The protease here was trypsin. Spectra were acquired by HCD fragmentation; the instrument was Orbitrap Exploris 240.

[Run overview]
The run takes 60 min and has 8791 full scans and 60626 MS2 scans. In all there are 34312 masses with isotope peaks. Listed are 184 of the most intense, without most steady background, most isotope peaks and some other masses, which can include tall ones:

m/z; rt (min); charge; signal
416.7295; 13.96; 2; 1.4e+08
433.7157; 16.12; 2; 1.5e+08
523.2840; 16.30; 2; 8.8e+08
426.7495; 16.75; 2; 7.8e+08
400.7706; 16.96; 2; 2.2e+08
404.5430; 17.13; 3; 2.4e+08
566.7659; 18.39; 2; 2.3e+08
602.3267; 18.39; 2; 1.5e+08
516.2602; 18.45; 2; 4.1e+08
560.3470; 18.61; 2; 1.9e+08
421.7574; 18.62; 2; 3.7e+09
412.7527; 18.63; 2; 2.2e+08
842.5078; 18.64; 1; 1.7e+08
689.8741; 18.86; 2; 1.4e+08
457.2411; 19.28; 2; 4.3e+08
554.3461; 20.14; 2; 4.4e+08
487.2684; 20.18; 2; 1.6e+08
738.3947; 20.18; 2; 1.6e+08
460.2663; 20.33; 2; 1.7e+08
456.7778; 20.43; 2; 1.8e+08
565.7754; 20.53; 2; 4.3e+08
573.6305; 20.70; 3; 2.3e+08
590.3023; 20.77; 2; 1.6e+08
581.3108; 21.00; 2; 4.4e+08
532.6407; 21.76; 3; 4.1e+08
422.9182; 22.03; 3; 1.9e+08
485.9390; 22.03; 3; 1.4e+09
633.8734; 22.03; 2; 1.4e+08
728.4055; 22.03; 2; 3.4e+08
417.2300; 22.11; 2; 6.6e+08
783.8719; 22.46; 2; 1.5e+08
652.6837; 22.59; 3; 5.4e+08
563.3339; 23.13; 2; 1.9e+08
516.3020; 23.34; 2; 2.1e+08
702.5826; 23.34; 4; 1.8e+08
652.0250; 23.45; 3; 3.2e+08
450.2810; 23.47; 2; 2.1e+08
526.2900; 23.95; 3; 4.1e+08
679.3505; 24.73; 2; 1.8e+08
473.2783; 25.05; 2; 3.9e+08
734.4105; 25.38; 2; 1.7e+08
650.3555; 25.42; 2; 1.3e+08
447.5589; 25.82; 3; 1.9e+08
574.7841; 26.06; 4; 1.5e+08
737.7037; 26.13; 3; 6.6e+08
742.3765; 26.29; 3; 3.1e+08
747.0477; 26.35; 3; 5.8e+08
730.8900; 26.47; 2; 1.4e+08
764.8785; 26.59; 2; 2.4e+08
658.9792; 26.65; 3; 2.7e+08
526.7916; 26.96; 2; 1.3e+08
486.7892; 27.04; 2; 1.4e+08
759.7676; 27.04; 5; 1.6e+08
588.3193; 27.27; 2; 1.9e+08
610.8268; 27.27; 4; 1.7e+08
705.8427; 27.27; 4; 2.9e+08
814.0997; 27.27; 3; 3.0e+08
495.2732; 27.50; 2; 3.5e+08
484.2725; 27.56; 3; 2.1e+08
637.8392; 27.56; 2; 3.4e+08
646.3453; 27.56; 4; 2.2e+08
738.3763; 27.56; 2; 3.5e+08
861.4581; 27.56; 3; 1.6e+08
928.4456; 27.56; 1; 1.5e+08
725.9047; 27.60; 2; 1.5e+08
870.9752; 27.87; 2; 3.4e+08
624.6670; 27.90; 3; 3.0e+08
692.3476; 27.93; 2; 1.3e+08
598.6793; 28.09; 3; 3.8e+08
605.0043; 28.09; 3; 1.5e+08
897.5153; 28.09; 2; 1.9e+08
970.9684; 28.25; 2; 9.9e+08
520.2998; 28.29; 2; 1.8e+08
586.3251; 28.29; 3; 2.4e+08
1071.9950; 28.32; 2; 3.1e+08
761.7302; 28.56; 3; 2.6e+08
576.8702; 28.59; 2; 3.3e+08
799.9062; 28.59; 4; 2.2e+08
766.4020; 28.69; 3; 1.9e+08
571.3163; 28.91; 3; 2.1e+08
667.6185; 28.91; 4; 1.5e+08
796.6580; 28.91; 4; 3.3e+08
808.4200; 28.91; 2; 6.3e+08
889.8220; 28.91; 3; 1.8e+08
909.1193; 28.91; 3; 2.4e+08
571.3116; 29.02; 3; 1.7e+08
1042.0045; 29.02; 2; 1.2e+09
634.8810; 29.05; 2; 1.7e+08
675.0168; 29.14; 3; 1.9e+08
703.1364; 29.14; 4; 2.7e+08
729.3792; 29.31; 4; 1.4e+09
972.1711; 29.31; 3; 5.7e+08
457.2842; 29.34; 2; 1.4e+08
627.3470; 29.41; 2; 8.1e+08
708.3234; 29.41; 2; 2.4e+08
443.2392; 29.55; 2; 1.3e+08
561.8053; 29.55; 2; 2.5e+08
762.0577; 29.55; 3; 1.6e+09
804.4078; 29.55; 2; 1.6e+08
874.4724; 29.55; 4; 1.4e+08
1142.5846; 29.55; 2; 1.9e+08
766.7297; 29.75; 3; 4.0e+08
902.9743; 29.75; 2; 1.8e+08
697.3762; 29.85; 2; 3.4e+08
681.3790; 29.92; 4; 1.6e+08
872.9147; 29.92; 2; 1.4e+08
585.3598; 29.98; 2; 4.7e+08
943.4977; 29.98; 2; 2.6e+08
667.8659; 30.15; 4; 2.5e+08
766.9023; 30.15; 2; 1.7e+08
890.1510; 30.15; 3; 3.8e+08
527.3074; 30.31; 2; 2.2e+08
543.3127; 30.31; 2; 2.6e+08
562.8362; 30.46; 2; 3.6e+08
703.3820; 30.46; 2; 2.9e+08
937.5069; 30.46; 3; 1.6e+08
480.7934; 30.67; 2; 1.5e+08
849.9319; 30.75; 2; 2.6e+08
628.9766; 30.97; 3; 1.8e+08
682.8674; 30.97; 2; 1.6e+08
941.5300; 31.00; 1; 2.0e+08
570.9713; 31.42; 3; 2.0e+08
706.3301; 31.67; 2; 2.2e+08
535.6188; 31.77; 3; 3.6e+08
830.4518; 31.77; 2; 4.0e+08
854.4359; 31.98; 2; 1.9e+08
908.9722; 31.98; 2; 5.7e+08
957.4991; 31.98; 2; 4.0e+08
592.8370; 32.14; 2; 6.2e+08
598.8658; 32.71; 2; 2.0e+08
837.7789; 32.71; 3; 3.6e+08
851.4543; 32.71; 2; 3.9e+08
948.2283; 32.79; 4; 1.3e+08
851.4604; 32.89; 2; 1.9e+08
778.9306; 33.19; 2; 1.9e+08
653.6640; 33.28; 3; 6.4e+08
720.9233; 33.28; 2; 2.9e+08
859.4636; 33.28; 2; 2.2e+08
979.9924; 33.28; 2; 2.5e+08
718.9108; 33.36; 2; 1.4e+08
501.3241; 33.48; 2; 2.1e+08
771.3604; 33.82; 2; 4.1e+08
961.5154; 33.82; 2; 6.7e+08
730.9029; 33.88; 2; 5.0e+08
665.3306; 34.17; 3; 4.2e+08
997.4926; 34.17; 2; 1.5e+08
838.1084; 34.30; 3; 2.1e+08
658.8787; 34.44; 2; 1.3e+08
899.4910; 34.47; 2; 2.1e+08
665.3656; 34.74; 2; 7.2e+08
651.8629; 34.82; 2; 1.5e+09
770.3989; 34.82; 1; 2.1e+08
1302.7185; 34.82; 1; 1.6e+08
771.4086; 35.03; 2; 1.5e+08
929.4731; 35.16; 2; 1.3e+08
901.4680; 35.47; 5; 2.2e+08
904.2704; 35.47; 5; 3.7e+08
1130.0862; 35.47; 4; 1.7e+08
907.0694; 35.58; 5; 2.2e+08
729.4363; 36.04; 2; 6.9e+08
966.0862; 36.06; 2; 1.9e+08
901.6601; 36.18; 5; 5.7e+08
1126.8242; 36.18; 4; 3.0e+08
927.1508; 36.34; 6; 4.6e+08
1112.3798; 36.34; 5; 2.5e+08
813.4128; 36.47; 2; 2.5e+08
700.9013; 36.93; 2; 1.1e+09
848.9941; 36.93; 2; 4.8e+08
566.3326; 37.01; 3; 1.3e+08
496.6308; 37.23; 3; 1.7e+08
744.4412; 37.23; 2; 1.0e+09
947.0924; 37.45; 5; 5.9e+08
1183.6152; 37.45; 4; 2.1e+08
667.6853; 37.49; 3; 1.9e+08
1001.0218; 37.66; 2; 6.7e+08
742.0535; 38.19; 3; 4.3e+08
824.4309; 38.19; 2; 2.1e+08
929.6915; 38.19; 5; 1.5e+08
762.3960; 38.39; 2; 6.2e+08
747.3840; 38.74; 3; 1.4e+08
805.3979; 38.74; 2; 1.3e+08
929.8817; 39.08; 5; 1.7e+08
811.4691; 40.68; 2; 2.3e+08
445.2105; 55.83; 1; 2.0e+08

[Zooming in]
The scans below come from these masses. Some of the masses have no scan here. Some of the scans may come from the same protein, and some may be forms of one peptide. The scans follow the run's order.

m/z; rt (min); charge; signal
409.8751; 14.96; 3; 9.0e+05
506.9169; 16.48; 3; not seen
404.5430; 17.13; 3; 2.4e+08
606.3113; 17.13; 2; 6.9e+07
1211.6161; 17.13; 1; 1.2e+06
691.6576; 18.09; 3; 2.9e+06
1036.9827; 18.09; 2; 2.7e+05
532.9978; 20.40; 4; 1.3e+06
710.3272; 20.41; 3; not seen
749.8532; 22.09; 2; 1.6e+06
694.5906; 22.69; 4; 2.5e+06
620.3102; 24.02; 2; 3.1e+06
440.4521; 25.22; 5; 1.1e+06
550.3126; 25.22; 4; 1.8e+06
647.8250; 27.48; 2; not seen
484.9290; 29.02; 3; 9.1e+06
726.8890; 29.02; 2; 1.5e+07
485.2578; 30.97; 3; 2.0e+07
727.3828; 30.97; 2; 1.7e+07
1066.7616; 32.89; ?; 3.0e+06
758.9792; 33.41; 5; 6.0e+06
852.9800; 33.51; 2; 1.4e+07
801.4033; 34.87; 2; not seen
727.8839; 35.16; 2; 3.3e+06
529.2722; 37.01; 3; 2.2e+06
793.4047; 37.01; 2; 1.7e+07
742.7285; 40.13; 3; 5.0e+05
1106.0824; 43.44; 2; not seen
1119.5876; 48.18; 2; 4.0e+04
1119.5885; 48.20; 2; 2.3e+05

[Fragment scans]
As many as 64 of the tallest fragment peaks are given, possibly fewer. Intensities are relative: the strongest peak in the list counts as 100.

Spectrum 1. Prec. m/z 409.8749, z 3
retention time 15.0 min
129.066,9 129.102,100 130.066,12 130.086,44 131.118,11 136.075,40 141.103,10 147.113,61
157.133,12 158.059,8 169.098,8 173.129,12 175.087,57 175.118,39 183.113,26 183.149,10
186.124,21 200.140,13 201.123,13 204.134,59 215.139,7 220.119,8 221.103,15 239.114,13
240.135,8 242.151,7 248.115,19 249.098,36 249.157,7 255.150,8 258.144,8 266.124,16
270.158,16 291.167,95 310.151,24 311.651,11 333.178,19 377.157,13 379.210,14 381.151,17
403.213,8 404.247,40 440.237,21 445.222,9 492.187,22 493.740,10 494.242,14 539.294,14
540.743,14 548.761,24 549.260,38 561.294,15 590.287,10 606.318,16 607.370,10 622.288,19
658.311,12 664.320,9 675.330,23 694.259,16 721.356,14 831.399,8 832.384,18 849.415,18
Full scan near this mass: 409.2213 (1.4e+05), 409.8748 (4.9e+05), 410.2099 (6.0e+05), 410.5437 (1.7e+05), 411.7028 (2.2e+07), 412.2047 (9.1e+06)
Marked peaks: y1+ +K 147.11 | y2+ +G 204.13 | y3+ +S 291.17 | y4+ +L 404.25 | y5+ +W(ox) 606.32 | y6+ +D 721.36 | y7+ +Q 849.42 | y8++ +H 493.74 | b2+ +IQ 242.15 | b3+ +H 379.21 | b5+ +QD 622.29 | b5++ 311.65 | y1-H2O+ 129.10 | y1-NH3+ 130.09 | y2-H2O+ 186.12 | y7-H2O+ 831.40 | y7-NH3+ 832.38 | y9-H2O++ 548.76 | y9-NH3++ 549.26 | int(LSG-H2O) 240.14 | int(LSG) 258.14 | int(HQD) 381.15
Interpretation: IQHQDW(ox)LSGK
Reliability: 0.90

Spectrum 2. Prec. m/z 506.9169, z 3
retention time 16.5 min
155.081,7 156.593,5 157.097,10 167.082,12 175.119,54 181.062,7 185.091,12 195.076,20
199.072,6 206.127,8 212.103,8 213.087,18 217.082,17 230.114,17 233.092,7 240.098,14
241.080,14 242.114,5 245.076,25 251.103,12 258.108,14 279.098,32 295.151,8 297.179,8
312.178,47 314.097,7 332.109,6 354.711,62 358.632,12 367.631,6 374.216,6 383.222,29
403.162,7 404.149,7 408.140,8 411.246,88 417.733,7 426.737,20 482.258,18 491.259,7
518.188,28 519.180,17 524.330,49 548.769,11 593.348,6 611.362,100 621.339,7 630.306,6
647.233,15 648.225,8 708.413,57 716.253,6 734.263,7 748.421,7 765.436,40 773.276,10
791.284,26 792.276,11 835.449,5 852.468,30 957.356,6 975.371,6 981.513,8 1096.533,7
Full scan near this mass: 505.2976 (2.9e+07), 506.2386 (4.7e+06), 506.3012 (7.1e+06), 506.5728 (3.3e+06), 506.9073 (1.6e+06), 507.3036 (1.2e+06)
Marked peaks: y1+ +R 175.12 | y2+ +H 312.18 | y2++ 156.59 | y3+ +V 411.25 | y3++ 206.13 | y4+ +I 524.33 | y5+ +S 611.36 | y6+ +P 708.41 | y6++ 354.71 | y7+ +G 765.44 | y7++ 383.22 | y8+ +S 852.47 | y8++ 426.74 | y9+ +E 981.51 | y9++ 491.26 | y10+ +N(deam) 1096.53 | y10++ 548.77 | y11++ +Y 630.31 | b2+ +QE 258.11 | y2-NH3+ 295.15 | y5-H2O+ 593.35 | y5-H2O++ 297.18 | y7-H2O++ 374.22 | y8-NH3+ 835.45 | y8-H2O++ 417.73 | y9-H2O++ 482.26 | b2-H2O+ 240.10 | b2-NH3+ 241.08 | b3-H2O+ 403.16 | b3-NH3+ 404.15 | b4-H2O+ 518.19 | b5-H2O+ 647.23 | b6-H2O+ 734.26 | b7-H2O+ 791.28 | b9-H2O+ 975.37 | a2+ 230.11 | int(GP) 155.08 | int(PS-CO) 157.10 | int(PS-H2O) 167.08 | int(PS) 185.09 | int(ES-H2O) 199.07 | int(ES) 217.08 | int(SGP) 242.11 | int(N(deam)E) 245.08 | int(YN(deam)-CO) 251.10 | int(YN(deam)) 279.10 | int(N(deam)ES-H2O) 314.10 | int(N(deam)ES) 332.11 | int(EYN(deam)) 408.14
Interpretation: QEYN(deam)ESGPSIVHR with an M+2 precursor
Reliability: 0.80
Could also be: QEYNESGPSIVHR with an M+3 precursor, 0.10

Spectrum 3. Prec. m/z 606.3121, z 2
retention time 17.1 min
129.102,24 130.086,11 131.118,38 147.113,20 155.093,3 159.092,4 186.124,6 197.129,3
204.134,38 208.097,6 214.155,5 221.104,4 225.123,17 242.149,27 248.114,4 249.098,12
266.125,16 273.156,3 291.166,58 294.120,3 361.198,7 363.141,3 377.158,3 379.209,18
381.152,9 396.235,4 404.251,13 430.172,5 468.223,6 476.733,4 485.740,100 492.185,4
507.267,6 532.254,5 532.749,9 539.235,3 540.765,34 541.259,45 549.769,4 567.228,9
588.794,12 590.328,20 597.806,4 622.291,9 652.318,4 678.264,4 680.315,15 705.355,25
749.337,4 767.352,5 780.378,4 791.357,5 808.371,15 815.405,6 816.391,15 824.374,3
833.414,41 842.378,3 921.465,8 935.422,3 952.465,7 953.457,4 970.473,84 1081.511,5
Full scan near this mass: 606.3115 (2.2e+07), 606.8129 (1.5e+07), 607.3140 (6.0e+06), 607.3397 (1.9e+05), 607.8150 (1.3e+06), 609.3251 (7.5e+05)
Relative to scan 1, this peptide measures about 15.99 Da lighter. The peaks in common include that scan's b2+, b3+, b5+, y1+, y2+, y3+ and y4+. Moved by the same mass, divided by the ion's charge: that scan's y5+ to 590.33, y6+ to 705.36, y7+ to 833.41, y8++ to 485.74.
Marked peaks: y1+ +K 147.11 | y2+ +G 204.13 | y3+ +S 291.17 | y4+ +L 404.25 | y5+ +W 590.33 | y6+ +D 705.36 | y7+ +Q 833.41 | y8+ +H 970.47 | y8++ 485.74 | y9++ +Q 549.77 | b2+ +IQ 242.15 | b3+ +H 379.21 | b4+ +Q 507.27 | b5+ +D 622.29 | b6+ +W 808.37 | b7+ +L 921.47 | y1-H2O+ 129.10 | y1-NH3+ 130.09 | y2-H2O+ 186.12 | y3-H2O+ 273.16 | y7-H2O+ 815.41 | y7-NH3+ 816.39 | y8-H2O+ 952.47 | y8-H2O++ 476.73 | y9-NH3+ 1081.51 | y9-H2O++ 540.77 | y9-NH3++ 541.26 | b2-NH3+ 225.12 | b3-H2O+ 361.20 | a2+ 214.16 | a6+ 780.38 | int(QH) 266.13 | int(HQD) 381.15 | int(QDW) 430.17 | int(HQDW) 567.23 | immonium W 159.09
Interpretation: IQHQDWLSGK
Reliability: 0.99

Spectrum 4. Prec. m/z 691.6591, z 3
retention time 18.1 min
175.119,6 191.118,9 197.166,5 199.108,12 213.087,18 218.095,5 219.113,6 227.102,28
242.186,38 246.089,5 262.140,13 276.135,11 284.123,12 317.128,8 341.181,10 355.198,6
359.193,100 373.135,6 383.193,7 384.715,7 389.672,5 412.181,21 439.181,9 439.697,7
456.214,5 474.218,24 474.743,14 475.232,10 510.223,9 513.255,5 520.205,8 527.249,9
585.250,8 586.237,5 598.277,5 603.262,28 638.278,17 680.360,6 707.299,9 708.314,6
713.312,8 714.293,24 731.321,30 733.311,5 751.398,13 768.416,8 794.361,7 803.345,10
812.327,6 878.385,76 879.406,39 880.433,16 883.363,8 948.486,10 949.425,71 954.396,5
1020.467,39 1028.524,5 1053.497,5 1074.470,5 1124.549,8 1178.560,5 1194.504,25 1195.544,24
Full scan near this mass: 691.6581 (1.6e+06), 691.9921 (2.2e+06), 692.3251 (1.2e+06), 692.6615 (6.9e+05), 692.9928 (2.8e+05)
Marked peaks: y2+ +DK 262.14 | y3+ +P 359.19 | y4+ +D 474.22 | y5+ +E 603.26 | y6+ +Q 731.32 | y7+ +F 878.39 | y7++ 439.70 | y8+ +A 949.43 | y9+ +A 1020.47 | y10+ +C(pam) 1194.50 | y14++ 803.35 | b2+ +LK 242.19 | b6+ 680.36 | b7+ +A 751.40 | b9+ +QC(pam) 1053.50 | b9++ 527.25 | b10+ +A 1124.55 | y3-H2O+ 341.18 | y4-H2O+ 456.21 | y5-H2O+ 585.25 | y5-NH3+ 586.24 | y6-H2O+ 713.31 | y6-NH3+ 714.29 | b11-NH3+ 1178.56 | int(AF-CO) 191.12 | int(PE-CO) 199.11 | int(PD) 213.09 | int(C(pam)A-CO) 218.10 | int(AF) 219.11 | int(PE) 227.10 | int(C(pam)A) 246.09 | int(FQ) 276.14 | int(PDA) 284.12 | int(C(pam)AA) 317.13 | int(KPE) 355.20 | int(QED) 373.14 | int(PDAQ) 412.18 | int(PEPD) 439.18 | int(PEPDA) 510.22 | int(FQED) 520.21 | int(PEPDAQ) 638.28
Interpretation: LKPEPDAQC(pam)AAFQEDPDK
Reliability: 0.99

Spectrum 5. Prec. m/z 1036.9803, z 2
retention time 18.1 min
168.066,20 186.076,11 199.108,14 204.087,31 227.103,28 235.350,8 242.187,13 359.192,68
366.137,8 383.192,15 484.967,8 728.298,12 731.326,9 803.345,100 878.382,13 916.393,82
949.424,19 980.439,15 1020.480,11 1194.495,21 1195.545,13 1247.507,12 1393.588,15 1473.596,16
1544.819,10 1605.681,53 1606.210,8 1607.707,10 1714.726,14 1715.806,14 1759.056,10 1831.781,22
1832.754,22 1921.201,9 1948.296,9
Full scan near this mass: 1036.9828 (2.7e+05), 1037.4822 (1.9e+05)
The same neutral mass as scan 4, at another charge and at about the same time. The peaks in common include that scan's b2+, y3+, y6+, y7+, y8+, y10+ and y14++.
Marked peaks: y3+ +PDK 359.19 | y6+ +QED 731.33 | y7+ +F 878.38 | y8+ +A 949.42 | y10+ +C(pam)A 1194.50 | y12+ +AQ 1393.59 | y14+ +PD 1605.68 | y14++ 803.35 | y16+ +PE 1831.78 | y16++ 916.39 | y17++ +K 980.44 | b2+ +LK 242.19 | int(PE-CO) 199.11 | int(PE) 227.10
Interpretation: LKPEPDAQC(pam)AAFQEDPDK
Reliability: 0.99

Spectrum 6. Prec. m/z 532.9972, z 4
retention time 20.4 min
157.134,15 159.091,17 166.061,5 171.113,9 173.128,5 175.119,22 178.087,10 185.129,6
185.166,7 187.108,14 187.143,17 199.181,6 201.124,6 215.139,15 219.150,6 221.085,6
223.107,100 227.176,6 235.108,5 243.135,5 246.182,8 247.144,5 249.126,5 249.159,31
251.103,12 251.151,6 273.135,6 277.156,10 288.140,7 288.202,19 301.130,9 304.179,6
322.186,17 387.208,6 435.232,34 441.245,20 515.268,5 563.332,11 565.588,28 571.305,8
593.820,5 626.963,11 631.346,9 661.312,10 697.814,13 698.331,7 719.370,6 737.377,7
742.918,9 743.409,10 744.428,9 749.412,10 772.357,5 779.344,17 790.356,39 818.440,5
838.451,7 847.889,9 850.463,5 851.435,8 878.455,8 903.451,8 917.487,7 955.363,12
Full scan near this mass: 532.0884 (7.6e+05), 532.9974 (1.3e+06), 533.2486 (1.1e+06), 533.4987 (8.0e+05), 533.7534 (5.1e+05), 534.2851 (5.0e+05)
Marked peaks: y1+ +R 175.12 | y4+ +KPY 563.33 | y5+ +W 749.41 | y6+ +E 878.46 | y11++ 697.81 | y12++ +Y 779.34 | y15+++ +AIH 626.96 | b2+ +SY 251.10 | b4+ +AI 435.23 | b14++ 847.89 | b14+++ 565.59 | a2+ 223.11 | int(AIH) 322.19 | immonium W 159.09
Interpretation: SYAIHYSDQGEEWKPYR
Reliability: 0.99

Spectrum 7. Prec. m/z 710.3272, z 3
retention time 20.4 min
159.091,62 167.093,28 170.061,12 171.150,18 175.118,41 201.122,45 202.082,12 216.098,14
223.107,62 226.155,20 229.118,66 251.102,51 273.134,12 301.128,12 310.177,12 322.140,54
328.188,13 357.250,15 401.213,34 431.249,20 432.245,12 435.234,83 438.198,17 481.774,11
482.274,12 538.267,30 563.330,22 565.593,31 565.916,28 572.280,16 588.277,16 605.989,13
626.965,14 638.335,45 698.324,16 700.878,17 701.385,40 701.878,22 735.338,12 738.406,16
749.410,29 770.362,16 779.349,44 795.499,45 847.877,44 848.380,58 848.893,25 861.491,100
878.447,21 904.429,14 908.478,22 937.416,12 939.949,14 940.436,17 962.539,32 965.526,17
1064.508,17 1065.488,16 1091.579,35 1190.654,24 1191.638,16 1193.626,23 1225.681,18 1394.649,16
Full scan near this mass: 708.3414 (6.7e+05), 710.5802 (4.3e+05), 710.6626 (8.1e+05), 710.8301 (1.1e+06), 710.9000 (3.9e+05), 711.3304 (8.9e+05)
Same neutral mass as scan 6, at another charge and at about the same time. Recurring here: that scan's b2+, b14++, y1+, y4+, y5+, y6+, y12++ and y15+++.
Marked peaks: y1+ +R 175.12 | y3+ +PY 435.23 | y4+ +K 563.33 | y5+ +W 749.41 | y6+ +E 878.45 | y8+ +GE 1064.51 | y11+ +SDQ 1394.65 | y12++ +Y 779.35 | y14++ +IH 904.43 | y15++ +A 939.95 | y15+++ 626.97 | b2+ +SY 251.10 | b3+ +A 322.14 | b5+ +IH 572.28 | b6+ +Y 735.34 | b8+ +SD 937.42 | b14++ 847.88 | y9-NH3++ 588.28 | y12-H2O++ 770.36 | a2+ 223.11 | immonium W 159.09 | b14++ 13C 848.38
Interpretation: SYAIHYSDQGEEWKPYR
Reliability: 0.99
Probably co-isolated: EVVETPLLHPER (2+, m/z 709.88): b2+ 229.12 | b3+ 328.19 | y3+ 401.21 | y7+ 861.49 | y8+ 962.54 | y9+ 1091.58 | y10+ 1190.65

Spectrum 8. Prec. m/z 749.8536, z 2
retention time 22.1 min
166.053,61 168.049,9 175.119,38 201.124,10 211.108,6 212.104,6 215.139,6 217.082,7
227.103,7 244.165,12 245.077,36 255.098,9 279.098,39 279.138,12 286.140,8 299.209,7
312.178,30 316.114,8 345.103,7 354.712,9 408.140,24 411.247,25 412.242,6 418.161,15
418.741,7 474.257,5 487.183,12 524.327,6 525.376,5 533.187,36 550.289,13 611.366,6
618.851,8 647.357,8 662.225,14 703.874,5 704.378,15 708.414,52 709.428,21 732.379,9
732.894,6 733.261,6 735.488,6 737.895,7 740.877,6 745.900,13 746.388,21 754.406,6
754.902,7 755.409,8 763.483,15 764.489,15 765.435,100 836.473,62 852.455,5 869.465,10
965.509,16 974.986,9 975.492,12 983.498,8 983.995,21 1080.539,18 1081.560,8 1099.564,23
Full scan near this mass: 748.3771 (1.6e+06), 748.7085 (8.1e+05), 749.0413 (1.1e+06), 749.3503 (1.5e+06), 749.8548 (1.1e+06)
Marked peaks: y1+ +R 175.12 | y2+ +H 312.18 | y3+ +V 411.25 | y4+ +I 524.33 | y5+ +S 611.37 | y6+ +P 708.41 | y6++ 354.71 | y7+ +G 765.44 | y8+ +S 852.46
Interpretation: (pyro)-QEYNESGPSIVHR
Reliability: 0.90

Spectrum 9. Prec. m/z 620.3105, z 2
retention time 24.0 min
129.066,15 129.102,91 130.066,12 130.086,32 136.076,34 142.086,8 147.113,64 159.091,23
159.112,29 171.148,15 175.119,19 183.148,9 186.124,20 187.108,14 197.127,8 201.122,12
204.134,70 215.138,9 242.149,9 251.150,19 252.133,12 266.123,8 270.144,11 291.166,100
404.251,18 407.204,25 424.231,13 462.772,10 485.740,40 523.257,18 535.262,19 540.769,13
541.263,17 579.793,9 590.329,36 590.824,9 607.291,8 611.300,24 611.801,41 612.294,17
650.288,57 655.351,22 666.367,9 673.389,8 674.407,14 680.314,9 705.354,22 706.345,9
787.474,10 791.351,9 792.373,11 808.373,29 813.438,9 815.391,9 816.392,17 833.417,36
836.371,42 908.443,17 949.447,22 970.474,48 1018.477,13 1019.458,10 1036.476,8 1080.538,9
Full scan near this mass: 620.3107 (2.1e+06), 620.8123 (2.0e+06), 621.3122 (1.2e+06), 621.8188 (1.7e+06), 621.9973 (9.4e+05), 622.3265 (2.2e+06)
Compared with scan 3, the neutral mass is about 28.00 Da heavier. Shared peaks include that scan's y2+, y3+, y4+, y5+, y6+, y7+, y8+ and y8++. Moved by the same mass: scan 3's b2+ to 270.14, b3+ to 407.20, b4+ to 535.26, b5+ to 650.29, b6+ to 836.37.
Marked peaks: y1+ +K 147.11 | y2+ +G 204.13 | y3+ +S 291.17 | y4+ +L 404.25 | y5+ +W 590.33 | y6+ +D 705.35 | y7+ +Q 833.42 | y8+ +H 970.47 | y8++ 485.74 | b1+ +(fo)-I 142.09 | b2+ +Q 270.14 | b3+ +H 407.20 | b4+ +Q 535.26 | b5+ +D 650.29 | b6+ +W 836.37 | b7+ +L 949.45 | b8+ +S 1036.48 | y1-H2O+ 129.10 | y1-NH3+ 130.09 | y2-H2O+ 186.12 | y2-NH3+ 187.11 | y7-NH3+ 816.39 | y9-H2O++ 540.77 | y9-NH3++ 541.26 | b2-H2O+ 252.13 | b8-H2O+ 1018.48 | b8-NH3+ 1019.46 | a2+ 242.15 | a6+ 808.37 | p-H2O++ 611.30 | p-NH3++ 611.80 | int(LS) 201.12 | int(QH) 266.12 | immonium W 159.09
Interpretation: (fo)-IQHQDWLSGK
Reliability: 0.85

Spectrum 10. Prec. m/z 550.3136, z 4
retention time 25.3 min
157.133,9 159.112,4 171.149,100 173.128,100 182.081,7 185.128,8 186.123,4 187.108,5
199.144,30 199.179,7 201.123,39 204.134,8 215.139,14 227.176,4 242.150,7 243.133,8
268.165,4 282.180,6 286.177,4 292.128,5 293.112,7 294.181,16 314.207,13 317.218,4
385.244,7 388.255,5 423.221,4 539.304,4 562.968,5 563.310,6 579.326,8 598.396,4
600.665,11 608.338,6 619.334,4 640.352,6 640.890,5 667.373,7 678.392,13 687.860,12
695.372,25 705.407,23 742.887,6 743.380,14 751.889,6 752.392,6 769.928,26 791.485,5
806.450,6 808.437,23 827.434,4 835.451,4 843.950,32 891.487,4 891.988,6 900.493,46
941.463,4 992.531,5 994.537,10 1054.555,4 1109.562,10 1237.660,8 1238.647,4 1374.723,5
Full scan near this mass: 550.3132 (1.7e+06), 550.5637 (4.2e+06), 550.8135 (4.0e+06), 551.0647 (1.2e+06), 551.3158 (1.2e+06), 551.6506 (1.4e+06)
Marked peaks: y2+ +FK 294.18 | y3+ +E 423.22 | y5+ +GK 608.34 | y6+ +S 695.37 | y8+ +WL 994.54 | y9+ +D 1109.56 | y10+ +K 1237.66 | y10++ 619.33 | y11+ +H 1374.72 | y11++ 687.86 | y12++ +Q 751.89 | y13++ +I 808.44 | y14++ +A 843.95 | y14+++ 562.97 | y15++ +L 900.49 | y15+++ 600.67 | y17+++ +SI 667.37 | b2+ +VV 199.14 | b3+ +S 286.18 | y12-H2O++ 742.89 | y12-NH3++ 743.38 | y14-NH3++ 835.45 | y15-H2O++ 891.49 | y15-NH3++ 891.99 | b3-H2O+ 268.17 | a2+ 171.15 | int(LA-CO) 157.13 | int(VS-CO) 159.11 | int(SI-CO) 173.13 | int(LA) 185.13 | int(GK) 186.12 | int(VS) 187.11 | int(IL-CO) 199.18 | int(SI) 201.12 | int(IL) 227.18 | int(IQ) 242.15 | int(SIL) 314.21 | int(SILA) 385.24 | y12++ 13C 752.39
Interpretation: VVSILAIQHKDWLSGKEFK
Reliability: 0.99

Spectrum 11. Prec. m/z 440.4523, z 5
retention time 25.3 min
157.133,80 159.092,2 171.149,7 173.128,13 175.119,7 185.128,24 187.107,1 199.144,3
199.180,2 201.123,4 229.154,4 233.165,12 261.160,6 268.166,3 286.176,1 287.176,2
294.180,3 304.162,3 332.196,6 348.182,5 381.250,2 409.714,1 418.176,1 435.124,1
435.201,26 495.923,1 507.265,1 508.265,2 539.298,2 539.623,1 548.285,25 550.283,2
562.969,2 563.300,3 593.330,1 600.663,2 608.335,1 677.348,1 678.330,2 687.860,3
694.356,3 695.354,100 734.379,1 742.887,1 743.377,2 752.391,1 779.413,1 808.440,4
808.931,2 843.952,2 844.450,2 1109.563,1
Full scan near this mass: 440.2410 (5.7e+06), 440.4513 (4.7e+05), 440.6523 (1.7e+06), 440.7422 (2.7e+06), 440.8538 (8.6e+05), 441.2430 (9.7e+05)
Same neutral mass as scan 10, in a different charge state and at about the same time. Shared peaks include that scan's y2+, y5+, y9+, y11++, y13++, y14++, y14+++ and y15+++.
Marked peaks: y2+ +FK 294.18 | y5+ +GKE 608.34 | y9+ 1109.56 | y11++ +HK 687.86 | y13++ +IQ 808.44 | y14++ +A 843.95 | y14+++ 562.97 | y15+++ +L 600.66 | b2+ +VV 199.14 | b3+ +S 286.18 | y12-H2O++ 742.89 | y12-NH3++ 743.38 | b3-H2O+ 268.17 | b4-H2O+ 381.25 | a2+ 171.15 | immonium W 159.09 | y14+++ 13C 563.30 | y14++ 13C 844.45
Interpretation: VVSILAIQHKDWLSGKEFK
Reliability: 0.90

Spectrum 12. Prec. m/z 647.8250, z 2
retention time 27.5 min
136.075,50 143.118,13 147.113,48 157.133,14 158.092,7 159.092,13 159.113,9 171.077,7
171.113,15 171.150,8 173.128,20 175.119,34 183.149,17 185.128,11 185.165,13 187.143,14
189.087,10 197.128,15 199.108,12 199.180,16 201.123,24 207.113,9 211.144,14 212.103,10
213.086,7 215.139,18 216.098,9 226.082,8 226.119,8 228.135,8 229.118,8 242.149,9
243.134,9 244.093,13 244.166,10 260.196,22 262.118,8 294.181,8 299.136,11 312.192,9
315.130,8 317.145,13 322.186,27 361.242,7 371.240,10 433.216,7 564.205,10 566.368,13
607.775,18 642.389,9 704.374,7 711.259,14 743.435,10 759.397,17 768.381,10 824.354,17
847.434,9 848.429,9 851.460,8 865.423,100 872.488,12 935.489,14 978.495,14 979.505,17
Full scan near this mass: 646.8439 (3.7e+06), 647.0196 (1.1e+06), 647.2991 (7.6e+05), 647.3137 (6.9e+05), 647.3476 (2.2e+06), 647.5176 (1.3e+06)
Marked peaks: y1+ +R 175.12 | y2+ +F 322.19 | y7+ 865.42 | y7++ 433.22 | b2+ +TS 189.09 | b3+ +Q 317.15 | y1-NH3+ 158.09 | b2-H2O+ 171.08 | b3-H2O+ 299.14 | int(LPT-H2O) 294.18 | int(LPT) 312.19
Interpretation: TSQLPTVMDFR
Reliability: 0.99

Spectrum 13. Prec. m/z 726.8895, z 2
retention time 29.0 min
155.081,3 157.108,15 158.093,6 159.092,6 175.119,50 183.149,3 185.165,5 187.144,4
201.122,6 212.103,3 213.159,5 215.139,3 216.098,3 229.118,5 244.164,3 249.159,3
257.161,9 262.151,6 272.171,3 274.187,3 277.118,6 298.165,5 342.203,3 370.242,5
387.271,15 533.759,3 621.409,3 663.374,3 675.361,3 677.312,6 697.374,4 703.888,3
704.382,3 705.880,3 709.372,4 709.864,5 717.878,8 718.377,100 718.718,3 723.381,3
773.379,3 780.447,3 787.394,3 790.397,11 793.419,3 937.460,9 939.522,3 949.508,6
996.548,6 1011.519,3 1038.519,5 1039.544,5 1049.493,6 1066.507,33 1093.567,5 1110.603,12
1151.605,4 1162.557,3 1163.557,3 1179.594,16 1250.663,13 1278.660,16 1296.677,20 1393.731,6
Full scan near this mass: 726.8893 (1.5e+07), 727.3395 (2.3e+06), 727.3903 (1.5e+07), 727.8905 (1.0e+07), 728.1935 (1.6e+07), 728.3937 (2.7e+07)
Marked peaks: y1+ +R 175.12 | y2+ +V 274.19 | y3+ +L 387.27 | y5+ +FE 663.37 | y7+ +YL 939.52 | y8+ +G 996.55 | y9+ +N 1110.60 | y10+ +W 1296.68 | b5+ 677.31 | b6+ +L 790.40 | b7+ +F 937.46 | b8+ +E 1066.51 | b8++ 533.76 | b9+ +L 1179.59 | b10+ +V 1278.66 | y1-H2O+ 157.11 | y1-NH3+ 158.09 | y2-NH3+ 257.16 | y3-NH3+ 370.24 | y9-NH3+ 1093.57 | b6-NH3+ 773.38 | b8-NH3+ 1049.49 | b9-NH3+ 1162.56 | a8+ 1038.52 | a10+ 1250.66 | p-H2O++ 717.88 | p-NH3++ 718.38 | int(LV-CO) 185.17 | int(LV) 213.16 | int(FE) 277.12 | int(ELV) 342.20 | immonium W 159.09 | b9-NH3+ 13C 1163.56
Interpretation: RWNGYLFELVR
Reliability: 0.99

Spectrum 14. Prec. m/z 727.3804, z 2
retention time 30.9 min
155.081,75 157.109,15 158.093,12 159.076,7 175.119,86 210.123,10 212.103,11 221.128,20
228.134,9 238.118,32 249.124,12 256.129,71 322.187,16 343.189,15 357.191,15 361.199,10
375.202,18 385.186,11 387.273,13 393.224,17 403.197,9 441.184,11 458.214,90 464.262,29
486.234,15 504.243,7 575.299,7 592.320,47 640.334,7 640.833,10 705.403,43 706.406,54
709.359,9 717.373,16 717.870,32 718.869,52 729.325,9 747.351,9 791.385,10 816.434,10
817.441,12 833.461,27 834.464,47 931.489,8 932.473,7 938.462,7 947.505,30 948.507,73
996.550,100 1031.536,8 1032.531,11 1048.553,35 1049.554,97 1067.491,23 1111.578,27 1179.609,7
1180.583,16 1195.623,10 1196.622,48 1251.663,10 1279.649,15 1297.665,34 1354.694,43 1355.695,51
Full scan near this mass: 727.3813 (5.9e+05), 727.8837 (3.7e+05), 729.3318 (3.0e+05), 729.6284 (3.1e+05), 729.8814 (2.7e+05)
Against scan 13, this peptide measures about 0.98 Da heavier. Shared peaks include scan 13's y1+, y3+ and y8+. Moved by the same mass: that scan's b6+ to 791.39, b7+ to 938.46, b8+ to 1067.49, b9+ to 1180.58, b10+ to 1279.65.
Marked peaks: y1+ +R 175.12 | y3+ +LV 387.27 | y8+ 996.55 | y9+ +N(deam) 1111.58 | y10+ +W 1297.67 | b2+ +RW 343.19 | b3+ +N(deam) 458.21 | b6+ +GYL 791.39 | b7+ +F 938.46 | b8+ +E 1067.49 | b9+ +L 1180.58 | b10+ +V 1279.65 | b10++ 640.33 | y1-H2O+ 157.11 | y1-NH3+ 158.09 | b3-NH3+ 441.18 | p-NH3++ 718.87 | b10++ 13C 640.83
Interpretation: RWN(deam)GYLFELVR
Reliability: 0.99

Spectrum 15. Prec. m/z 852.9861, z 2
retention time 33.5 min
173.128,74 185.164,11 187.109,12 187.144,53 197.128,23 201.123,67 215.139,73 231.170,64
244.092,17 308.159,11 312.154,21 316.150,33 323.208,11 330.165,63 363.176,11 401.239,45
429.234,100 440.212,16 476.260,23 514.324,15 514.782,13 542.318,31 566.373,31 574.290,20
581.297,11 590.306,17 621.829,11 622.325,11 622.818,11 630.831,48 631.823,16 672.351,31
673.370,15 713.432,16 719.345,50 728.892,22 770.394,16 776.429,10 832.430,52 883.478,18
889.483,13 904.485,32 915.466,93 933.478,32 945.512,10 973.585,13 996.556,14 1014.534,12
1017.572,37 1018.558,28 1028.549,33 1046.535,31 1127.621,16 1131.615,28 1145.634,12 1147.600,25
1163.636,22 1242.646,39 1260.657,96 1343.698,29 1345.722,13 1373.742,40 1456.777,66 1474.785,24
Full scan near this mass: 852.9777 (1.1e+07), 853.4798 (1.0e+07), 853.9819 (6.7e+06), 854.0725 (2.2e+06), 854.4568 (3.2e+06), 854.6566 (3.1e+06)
Marked peaks: y2+ +VL 231.17 | y11+ 1163.64 | b2+ +IT 215.14 | b3+ +D 330.17 | b4+ +V 429.23 | b5+ +I 542.32 | b7+ +PH 776.43 | b9+ +GA 904.49 | b10+ +I 1017.57 | b11+ +N 1131.62 | b12+ +E 1260.66 | b12++ 630.83 | b13+ +L 1373.74 | b14+ +T 1474.79 | y11-H2O+ 1145.63 | b2-H2O+ 197.13 | b3-H2O+ 312.15 | b12-H2O+ 1242.65 | b12-H2O++ 621.83 | b12-NH3++ 622.33 | b14-H2O+ 1456.78 | b14-H2O++ 728.89 | a2+ 187.14 | a4+ 401.24 | a5+ 514.32 | int(TV-CO) 173.13 | int(TV) 201.12 | int(NE) 244.09 | int(TDV) 316.15 | int(PHGA) 363.18 | int(PHGAI) 476.26 | int(PHGAIN) 590.31
Interpretation: ITDVIPHGAINELTVL
Reliability: 0.90

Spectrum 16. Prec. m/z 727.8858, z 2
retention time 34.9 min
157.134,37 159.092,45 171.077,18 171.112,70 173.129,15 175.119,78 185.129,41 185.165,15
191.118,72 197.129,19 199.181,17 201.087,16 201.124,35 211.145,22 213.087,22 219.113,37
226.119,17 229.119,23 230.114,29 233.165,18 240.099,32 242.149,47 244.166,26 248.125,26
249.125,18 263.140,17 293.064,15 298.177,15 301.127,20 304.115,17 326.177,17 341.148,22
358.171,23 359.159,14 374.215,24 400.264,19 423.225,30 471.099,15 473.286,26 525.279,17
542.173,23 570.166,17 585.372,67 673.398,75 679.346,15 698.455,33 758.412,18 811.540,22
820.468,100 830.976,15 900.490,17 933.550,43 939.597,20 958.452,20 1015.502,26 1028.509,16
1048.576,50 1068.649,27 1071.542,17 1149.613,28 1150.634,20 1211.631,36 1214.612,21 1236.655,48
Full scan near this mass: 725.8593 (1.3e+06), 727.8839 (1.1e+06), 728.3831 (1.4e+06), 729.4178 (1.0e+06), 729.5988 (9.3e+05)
Marked peaks: y1+ +R 175.12 | y3+ +AQ 374.22 | y4+ +V 473.29 | y6+ +SL 673.40 | y7+ +F 820.47 | y8+ +L 933.55 | y9+ +D 1048.58 | y10+ +T 1149.61 | y11+ +S 1236.66 | b2+ +AF 219.11 | a2+ 191.12 | int(STD) 304.12
Interpretation: AFSTDLFSLVAQR
Reliability: 0.99

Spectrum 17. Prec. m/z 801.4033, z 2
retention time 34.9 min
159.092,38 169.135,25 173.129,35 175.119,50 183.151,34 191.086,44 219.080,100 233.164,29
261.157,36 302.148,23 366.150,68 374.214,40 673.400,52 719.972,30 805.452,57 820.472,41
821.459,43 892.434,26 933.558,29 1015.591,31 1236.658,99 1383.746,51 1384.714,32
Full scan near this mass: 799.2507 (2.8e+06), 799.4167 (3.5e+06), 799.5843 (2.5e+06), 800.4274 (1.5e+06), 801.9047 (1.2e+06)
Relative to scan 16, this peptide measures about 147.03 Da heavier. Shared peaks include that scan's y1+, y3+, y6+, y7+, y8+ and y11+. Shifted by that mass: scan 16's b2+ to 366.15 (b3+ here).
Marked peaks: y1+ +R 175.12 | y3+ +AQ 374.21 | y6+ +SLV 673.40 | y7+ +F 820.47 | y8+ +L 933.56 | y11+ +STD 1236.66 | y12+ +F 1383.75 | b2+ +M(ox)A 219.08 | b3+ +F 366.15 | b3-CH4SO+ 302.15 | a2+ 191.09
Interpretation: M(ox)AFSTDLFSLVAQR
Reliability: 0.99

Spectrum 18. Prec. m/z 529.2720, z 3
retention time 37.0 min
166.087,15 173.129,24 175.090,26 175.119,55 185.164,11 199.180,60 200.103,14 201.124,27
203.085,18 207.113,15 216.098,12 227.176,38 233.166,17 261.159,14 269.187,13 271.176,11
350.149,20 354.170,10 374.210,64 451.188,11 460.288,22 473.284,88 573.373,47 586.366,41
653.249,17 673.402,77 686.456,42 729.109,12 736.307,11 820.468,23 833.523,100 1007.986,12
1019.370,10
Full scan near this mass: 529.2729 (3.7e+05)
Against scan 17, this peptide measures about 16.00 Da lighter. The peaks in common include that scan's y1+, y3+, y6+ and y7+. Moved by the same mass: that scan's b2+ to 203.09, b3+ to 350.15.
Marked peaks: y1+ +R 175.12 | y3+ +AQ 374.21 | y4+ +V 473.28 | y5+ +L 586.37 | y6+ +S 673.40 | y7+ +F 820.47 | b2+ +MA 203.09 | b3+ +F 350.15 | b6+ +STD 653.25 | a2+ 175.09 | int(SL-CO) 173.13 | int(AQ) 200.10 | int(SL) 201.12 | int(LF-CO) 233.17 | int(LF) 261.16
Interpretation: MAFSTDLFSLVAQR
Reliability: 0.99

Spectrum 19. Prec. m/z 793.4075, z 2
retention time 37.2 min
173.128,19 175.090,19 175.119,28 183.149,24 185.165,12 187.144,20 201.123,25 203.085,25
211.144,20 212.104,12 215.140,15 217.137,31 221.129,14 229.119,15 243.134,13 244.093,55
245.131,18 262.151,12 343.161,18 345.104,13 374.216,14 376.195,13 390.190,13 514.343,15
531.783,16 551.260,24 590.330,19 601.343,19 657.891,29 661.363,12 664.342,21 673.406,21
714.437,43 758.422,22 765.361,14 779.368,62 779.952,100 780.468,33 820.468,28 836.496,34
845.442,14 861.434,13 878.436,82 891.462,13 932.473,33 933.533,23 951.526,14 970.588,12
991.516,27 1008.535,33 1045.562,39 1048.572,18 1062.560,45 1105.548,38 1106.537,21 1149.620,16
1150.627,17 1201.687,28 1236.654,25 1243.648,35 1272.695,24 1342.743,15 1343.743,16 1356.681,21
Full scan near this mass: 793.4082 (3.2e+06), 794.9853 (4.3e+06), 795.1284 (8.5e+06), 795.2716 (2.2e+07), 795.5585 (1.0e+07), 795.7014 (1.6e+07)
Same neutral mass as scan 18, at another charge and at about the same time. Recurring here: scan 18's b2+, y1+, y3+, y6+ and y7+.
Marked peaks: y1+ +R 175.12 | y3+ +AQ 374.22 | y6+ +SLV 673.41 | y7+ +F 820.47 | y8+ +L 933.53 | y9+ +D 1048.57 | y10+ +T 1149.62 | y11+ +S 1236.65 | b2+ +MA 203.09 | a2+ 175.09 | y10+ 13C 1150.63
Interpretation: MAFSTDLFSLVAQR
Reliability: 0.90

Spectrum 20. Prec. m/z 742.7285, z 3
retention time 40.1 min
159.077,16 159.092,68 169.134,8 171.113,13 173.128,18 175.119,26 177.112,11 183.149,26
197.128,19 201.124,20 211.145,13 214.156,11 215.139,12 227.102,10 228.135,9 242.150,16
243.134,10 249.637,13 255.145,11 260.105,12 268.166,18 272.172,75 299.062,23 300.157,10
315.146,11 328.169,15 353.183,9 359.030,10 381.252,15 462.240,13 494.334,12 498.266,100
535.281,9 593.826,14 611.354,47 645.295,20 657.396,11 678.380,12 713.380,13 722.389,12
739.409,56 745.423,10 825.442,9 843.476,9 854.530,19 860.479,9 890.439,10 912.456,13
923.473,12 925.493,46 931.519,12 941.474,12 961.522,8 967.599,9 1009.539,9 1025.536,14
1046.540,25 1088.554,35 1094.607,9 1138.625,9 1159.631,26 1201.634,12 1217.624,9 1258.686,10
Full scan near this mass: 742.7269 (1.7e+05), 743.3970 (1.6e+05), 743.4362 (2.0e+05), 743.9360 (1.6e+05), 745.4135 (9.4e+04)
Marked peaks: y1+ +R 175.12 | y2+ +P 272.17 | y4+ +PE 498.27 | y4++ 249.64 | y5+ +L 611.35 | y6+ +Q 739.41 | y7+ +W 925.49 | y8+ +Y 1088.55 | y9+ +L 1201.63 | b2+ +SA 159.08 | b6+ 645.30 | b9+ +PIG 912.46 | b10+ +L 1025.54 | b11+ +L 1138.63 | y2-NH3+ 255.15 | y6-NH3+ 722.39 | int(IG) 171.11 | int(IP-CO) 183.15 | int(IP) 211.15 | int(QL-CO) 214.16 | int(PE) 227.10 | int(NI) 228.14 | int(QL) 242.15 | int(GW(ox)) 260.11 | int(PIG) 268.17 | int(WQ) 315.15 | int(IPIG) 381.25 | int(PIGLL) 494.33 | int(PIGLLY) 657.40 | immonium W 159.09
Interpretation: SAGW(ox)NIPIGLLYWQLPEPR
Reliability: 0.70

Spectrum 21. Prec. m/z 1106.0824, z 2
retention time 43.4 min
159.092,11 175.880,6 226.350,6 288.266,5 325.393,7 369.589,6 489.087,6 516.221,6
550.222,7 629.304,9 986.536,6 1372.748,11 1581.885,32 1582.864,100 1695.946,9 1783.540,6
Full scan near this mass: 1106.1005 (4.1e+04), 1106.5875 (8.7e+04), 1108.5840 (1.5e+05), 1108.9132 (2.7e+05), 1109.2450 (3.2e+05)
Marked peaks: y13+ 1582.86 | y14+ +I 1695.95 | b5+ 516.22 | b6+ +I 629.30 | immonium W 159.09
Interpretation: SAGWNIPIGLLYWQ(deam)LPEPR
Reliability: 0.50

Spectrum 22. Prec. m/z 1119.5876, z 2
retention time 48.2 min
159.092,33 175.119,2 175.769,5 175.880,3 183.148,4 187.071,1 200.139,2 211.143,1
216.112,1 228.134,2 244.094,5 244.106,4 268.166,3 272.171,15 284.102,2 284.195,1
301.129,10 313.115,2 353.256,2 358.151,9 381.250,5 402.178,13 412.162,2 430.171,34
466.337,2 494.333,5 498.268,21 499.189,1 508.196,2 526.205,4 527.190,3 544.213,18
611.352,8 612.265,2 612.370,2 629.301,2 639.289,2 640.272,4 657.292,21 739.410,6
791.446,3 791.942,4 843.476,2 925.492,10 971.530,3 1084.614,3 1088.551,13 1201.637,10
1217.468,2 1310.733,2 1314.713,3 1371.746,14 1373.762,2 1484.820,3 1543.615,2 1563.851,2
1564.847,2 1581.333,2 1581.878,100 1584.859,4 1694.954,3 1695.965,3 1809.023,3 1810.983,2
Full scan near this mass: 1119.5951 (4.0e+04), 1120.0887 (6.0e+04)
Marked peaks: y1+ +R 175.12 | y2+ +P 272.17 | y4+ +PE 498.27 | y5+ +L 611.35 | y6+ +Q 739.41 | y7+ +W 925.49 | y8+ +Y 1088.55 | y9+ +L 1201.64 | y10+ +L 1314.71 | y11+ +G 1371.75 | y12+ +I 1484.82 | y13+ +P 1581.88 | y13++ 791.45 | y14+ +I 1694.95 | y15+ +N 1809.02 | b2+ +(fo)-SA 187.07 | b3+ +G 244.09 | b4+ +W 430.17 | b5+ +N 544.21 | b6+ +I 657.29 | y13-H2O+ 1563.85 | y13-NH3+ 1564.85 | b4-H2O+ 412.16 | b5-H2O+ 526.21 | b5-NH3+ 527.19 | b6-H2O+ 639.29 | b6-NH3+ 640.27 | a4+ 402.18 | a6+ 629.30 | int(IP-CO) 183.15 | int(NI-CO) 200.14 | int(IP) 211.14 | int(GW-CO) 216.11 | int(NI) 228.13 | int(GW) 244.11 | int(PIG) 268.17 | int(IGL) 284.20 | int(WN) 301.13 | int(GWN) 358.15 | int(IPIG) 381.25 | int(PIGLL) 494.33 | immonium W 159.09 | y13++ 13C 791.94 | y14+ 13C 1695.97
Interpretation: (fo)-SAGWNIPIGLLYWQLPEPR
Reliability: 0.80

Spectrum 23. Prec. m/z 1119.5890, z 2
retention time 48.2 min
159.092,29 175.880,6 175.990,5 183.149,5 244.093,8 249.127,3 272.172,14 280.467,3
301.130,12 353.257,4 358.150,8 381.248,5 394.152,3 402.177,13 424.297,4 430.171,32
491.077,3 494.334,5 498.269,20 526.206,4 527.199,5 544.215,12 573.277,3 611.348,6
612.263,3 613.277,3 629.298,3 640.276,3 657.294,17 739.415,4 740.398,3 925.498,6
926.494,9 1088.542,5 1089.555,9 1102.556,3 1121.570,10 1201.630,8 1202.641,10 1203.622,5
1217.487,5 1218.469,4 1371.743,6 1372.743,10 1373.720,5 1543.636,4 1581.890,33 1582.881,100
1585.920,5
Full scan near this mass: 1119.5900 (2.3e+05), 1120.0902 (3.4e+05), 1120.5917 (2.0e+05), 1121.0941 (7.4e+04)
Marked peaks: y2+ +PR 272.17 | y4+ +PE 498.27 | y5+ +L 611.35 | y6+ +Q 739.42 | y7+ +W 925.50 | y8+ +Y 1088.54 | y9+ +L 1201.63 | y11+ +GL 1371.74 | y13+ +PI 1581.89 | b3+ +(fo)-SAG 244.09 | b4+ +W 430.17 | b5+ +N 544.22 | b6+ +I 657.29 | b5-H2O+ 526.21 | b6-NH3+ 640.28 | a4+ 402.18 | int(WN) 301.13 | int(GWN) 358.15 | int(IPIG) 381.25 | int(PIGLL) 494.33 | immonium W 159.09 | y9+ 13C 1202.64
Interpretation: (fo)-SAGWNIPIGLLYWQLPEPR
Reliability: 0.90

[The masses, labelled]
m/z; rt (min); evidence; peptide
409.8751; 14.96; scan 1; IQHQDW(ox)LSGK
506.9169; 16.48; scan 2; QEYN(deam)ESGPSIVHR with an M+2 precursor (uncertain)
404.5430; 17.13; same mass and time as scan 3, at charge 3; IQHQDWLSGK
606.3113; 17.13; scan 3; IQHQDWLSGK
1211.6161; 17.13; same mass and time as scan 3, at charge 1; IQHQDWLSGK
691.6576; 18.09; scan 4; LKPEPDAQC(pam)AAFQEDPDK
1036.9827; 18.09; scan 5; LKPEPDAQC(pam)AAFQEDPDK
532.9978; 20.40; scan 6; SYAIHYSDQGEEWKPYR
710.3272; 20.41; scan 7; SYAIHYSDQGEEWKPYR
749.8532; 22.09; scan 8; (pyro)-QEYNESGPSIVHR
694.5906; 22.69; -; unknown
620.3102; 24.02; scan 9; (fo)-IQHQDWLSGK
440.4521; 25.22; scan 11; VVSILAIQHKDWLSGKEFK
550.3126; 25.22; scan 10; VVSILAIQHKDWLSGKEFK
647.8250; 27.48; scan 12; TSQLPTVMDFR
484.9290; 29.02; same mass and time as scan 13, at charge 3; RWNGYLFELVR
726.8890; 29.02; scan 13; RWNGYLFELVR
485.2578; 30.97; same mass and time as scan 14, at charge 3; RWN(deam)GYLFELVR
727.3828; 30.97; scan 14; RWN(deam)GYLFELVR
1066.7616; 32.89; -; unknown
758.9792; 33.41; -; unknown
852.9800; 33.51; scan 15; ITDVIPHGAINELTVL
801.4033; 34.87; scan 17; M(ox)AFSTDLFSLVAQR
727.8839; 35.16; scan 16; AFSTDLFSLVAQR
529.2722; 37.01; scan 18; MAFSTDLFSLVAQR
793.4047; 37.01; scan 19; MAFSTDLFSLVAQR
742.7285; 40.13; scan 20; SAGW(ox)NIPIGLLYWQLPEPR (uncertain)
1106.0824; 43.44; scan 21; SAGWNIPIGLLYWQ(deam)LPEPR (uncertain)
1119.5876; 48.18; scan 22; (fo)-SAGWNIPIGLLYWQLPEPR (uncertain)
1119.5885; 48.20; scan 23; (fo)-SAGWNIPIGLLYWQLPEPR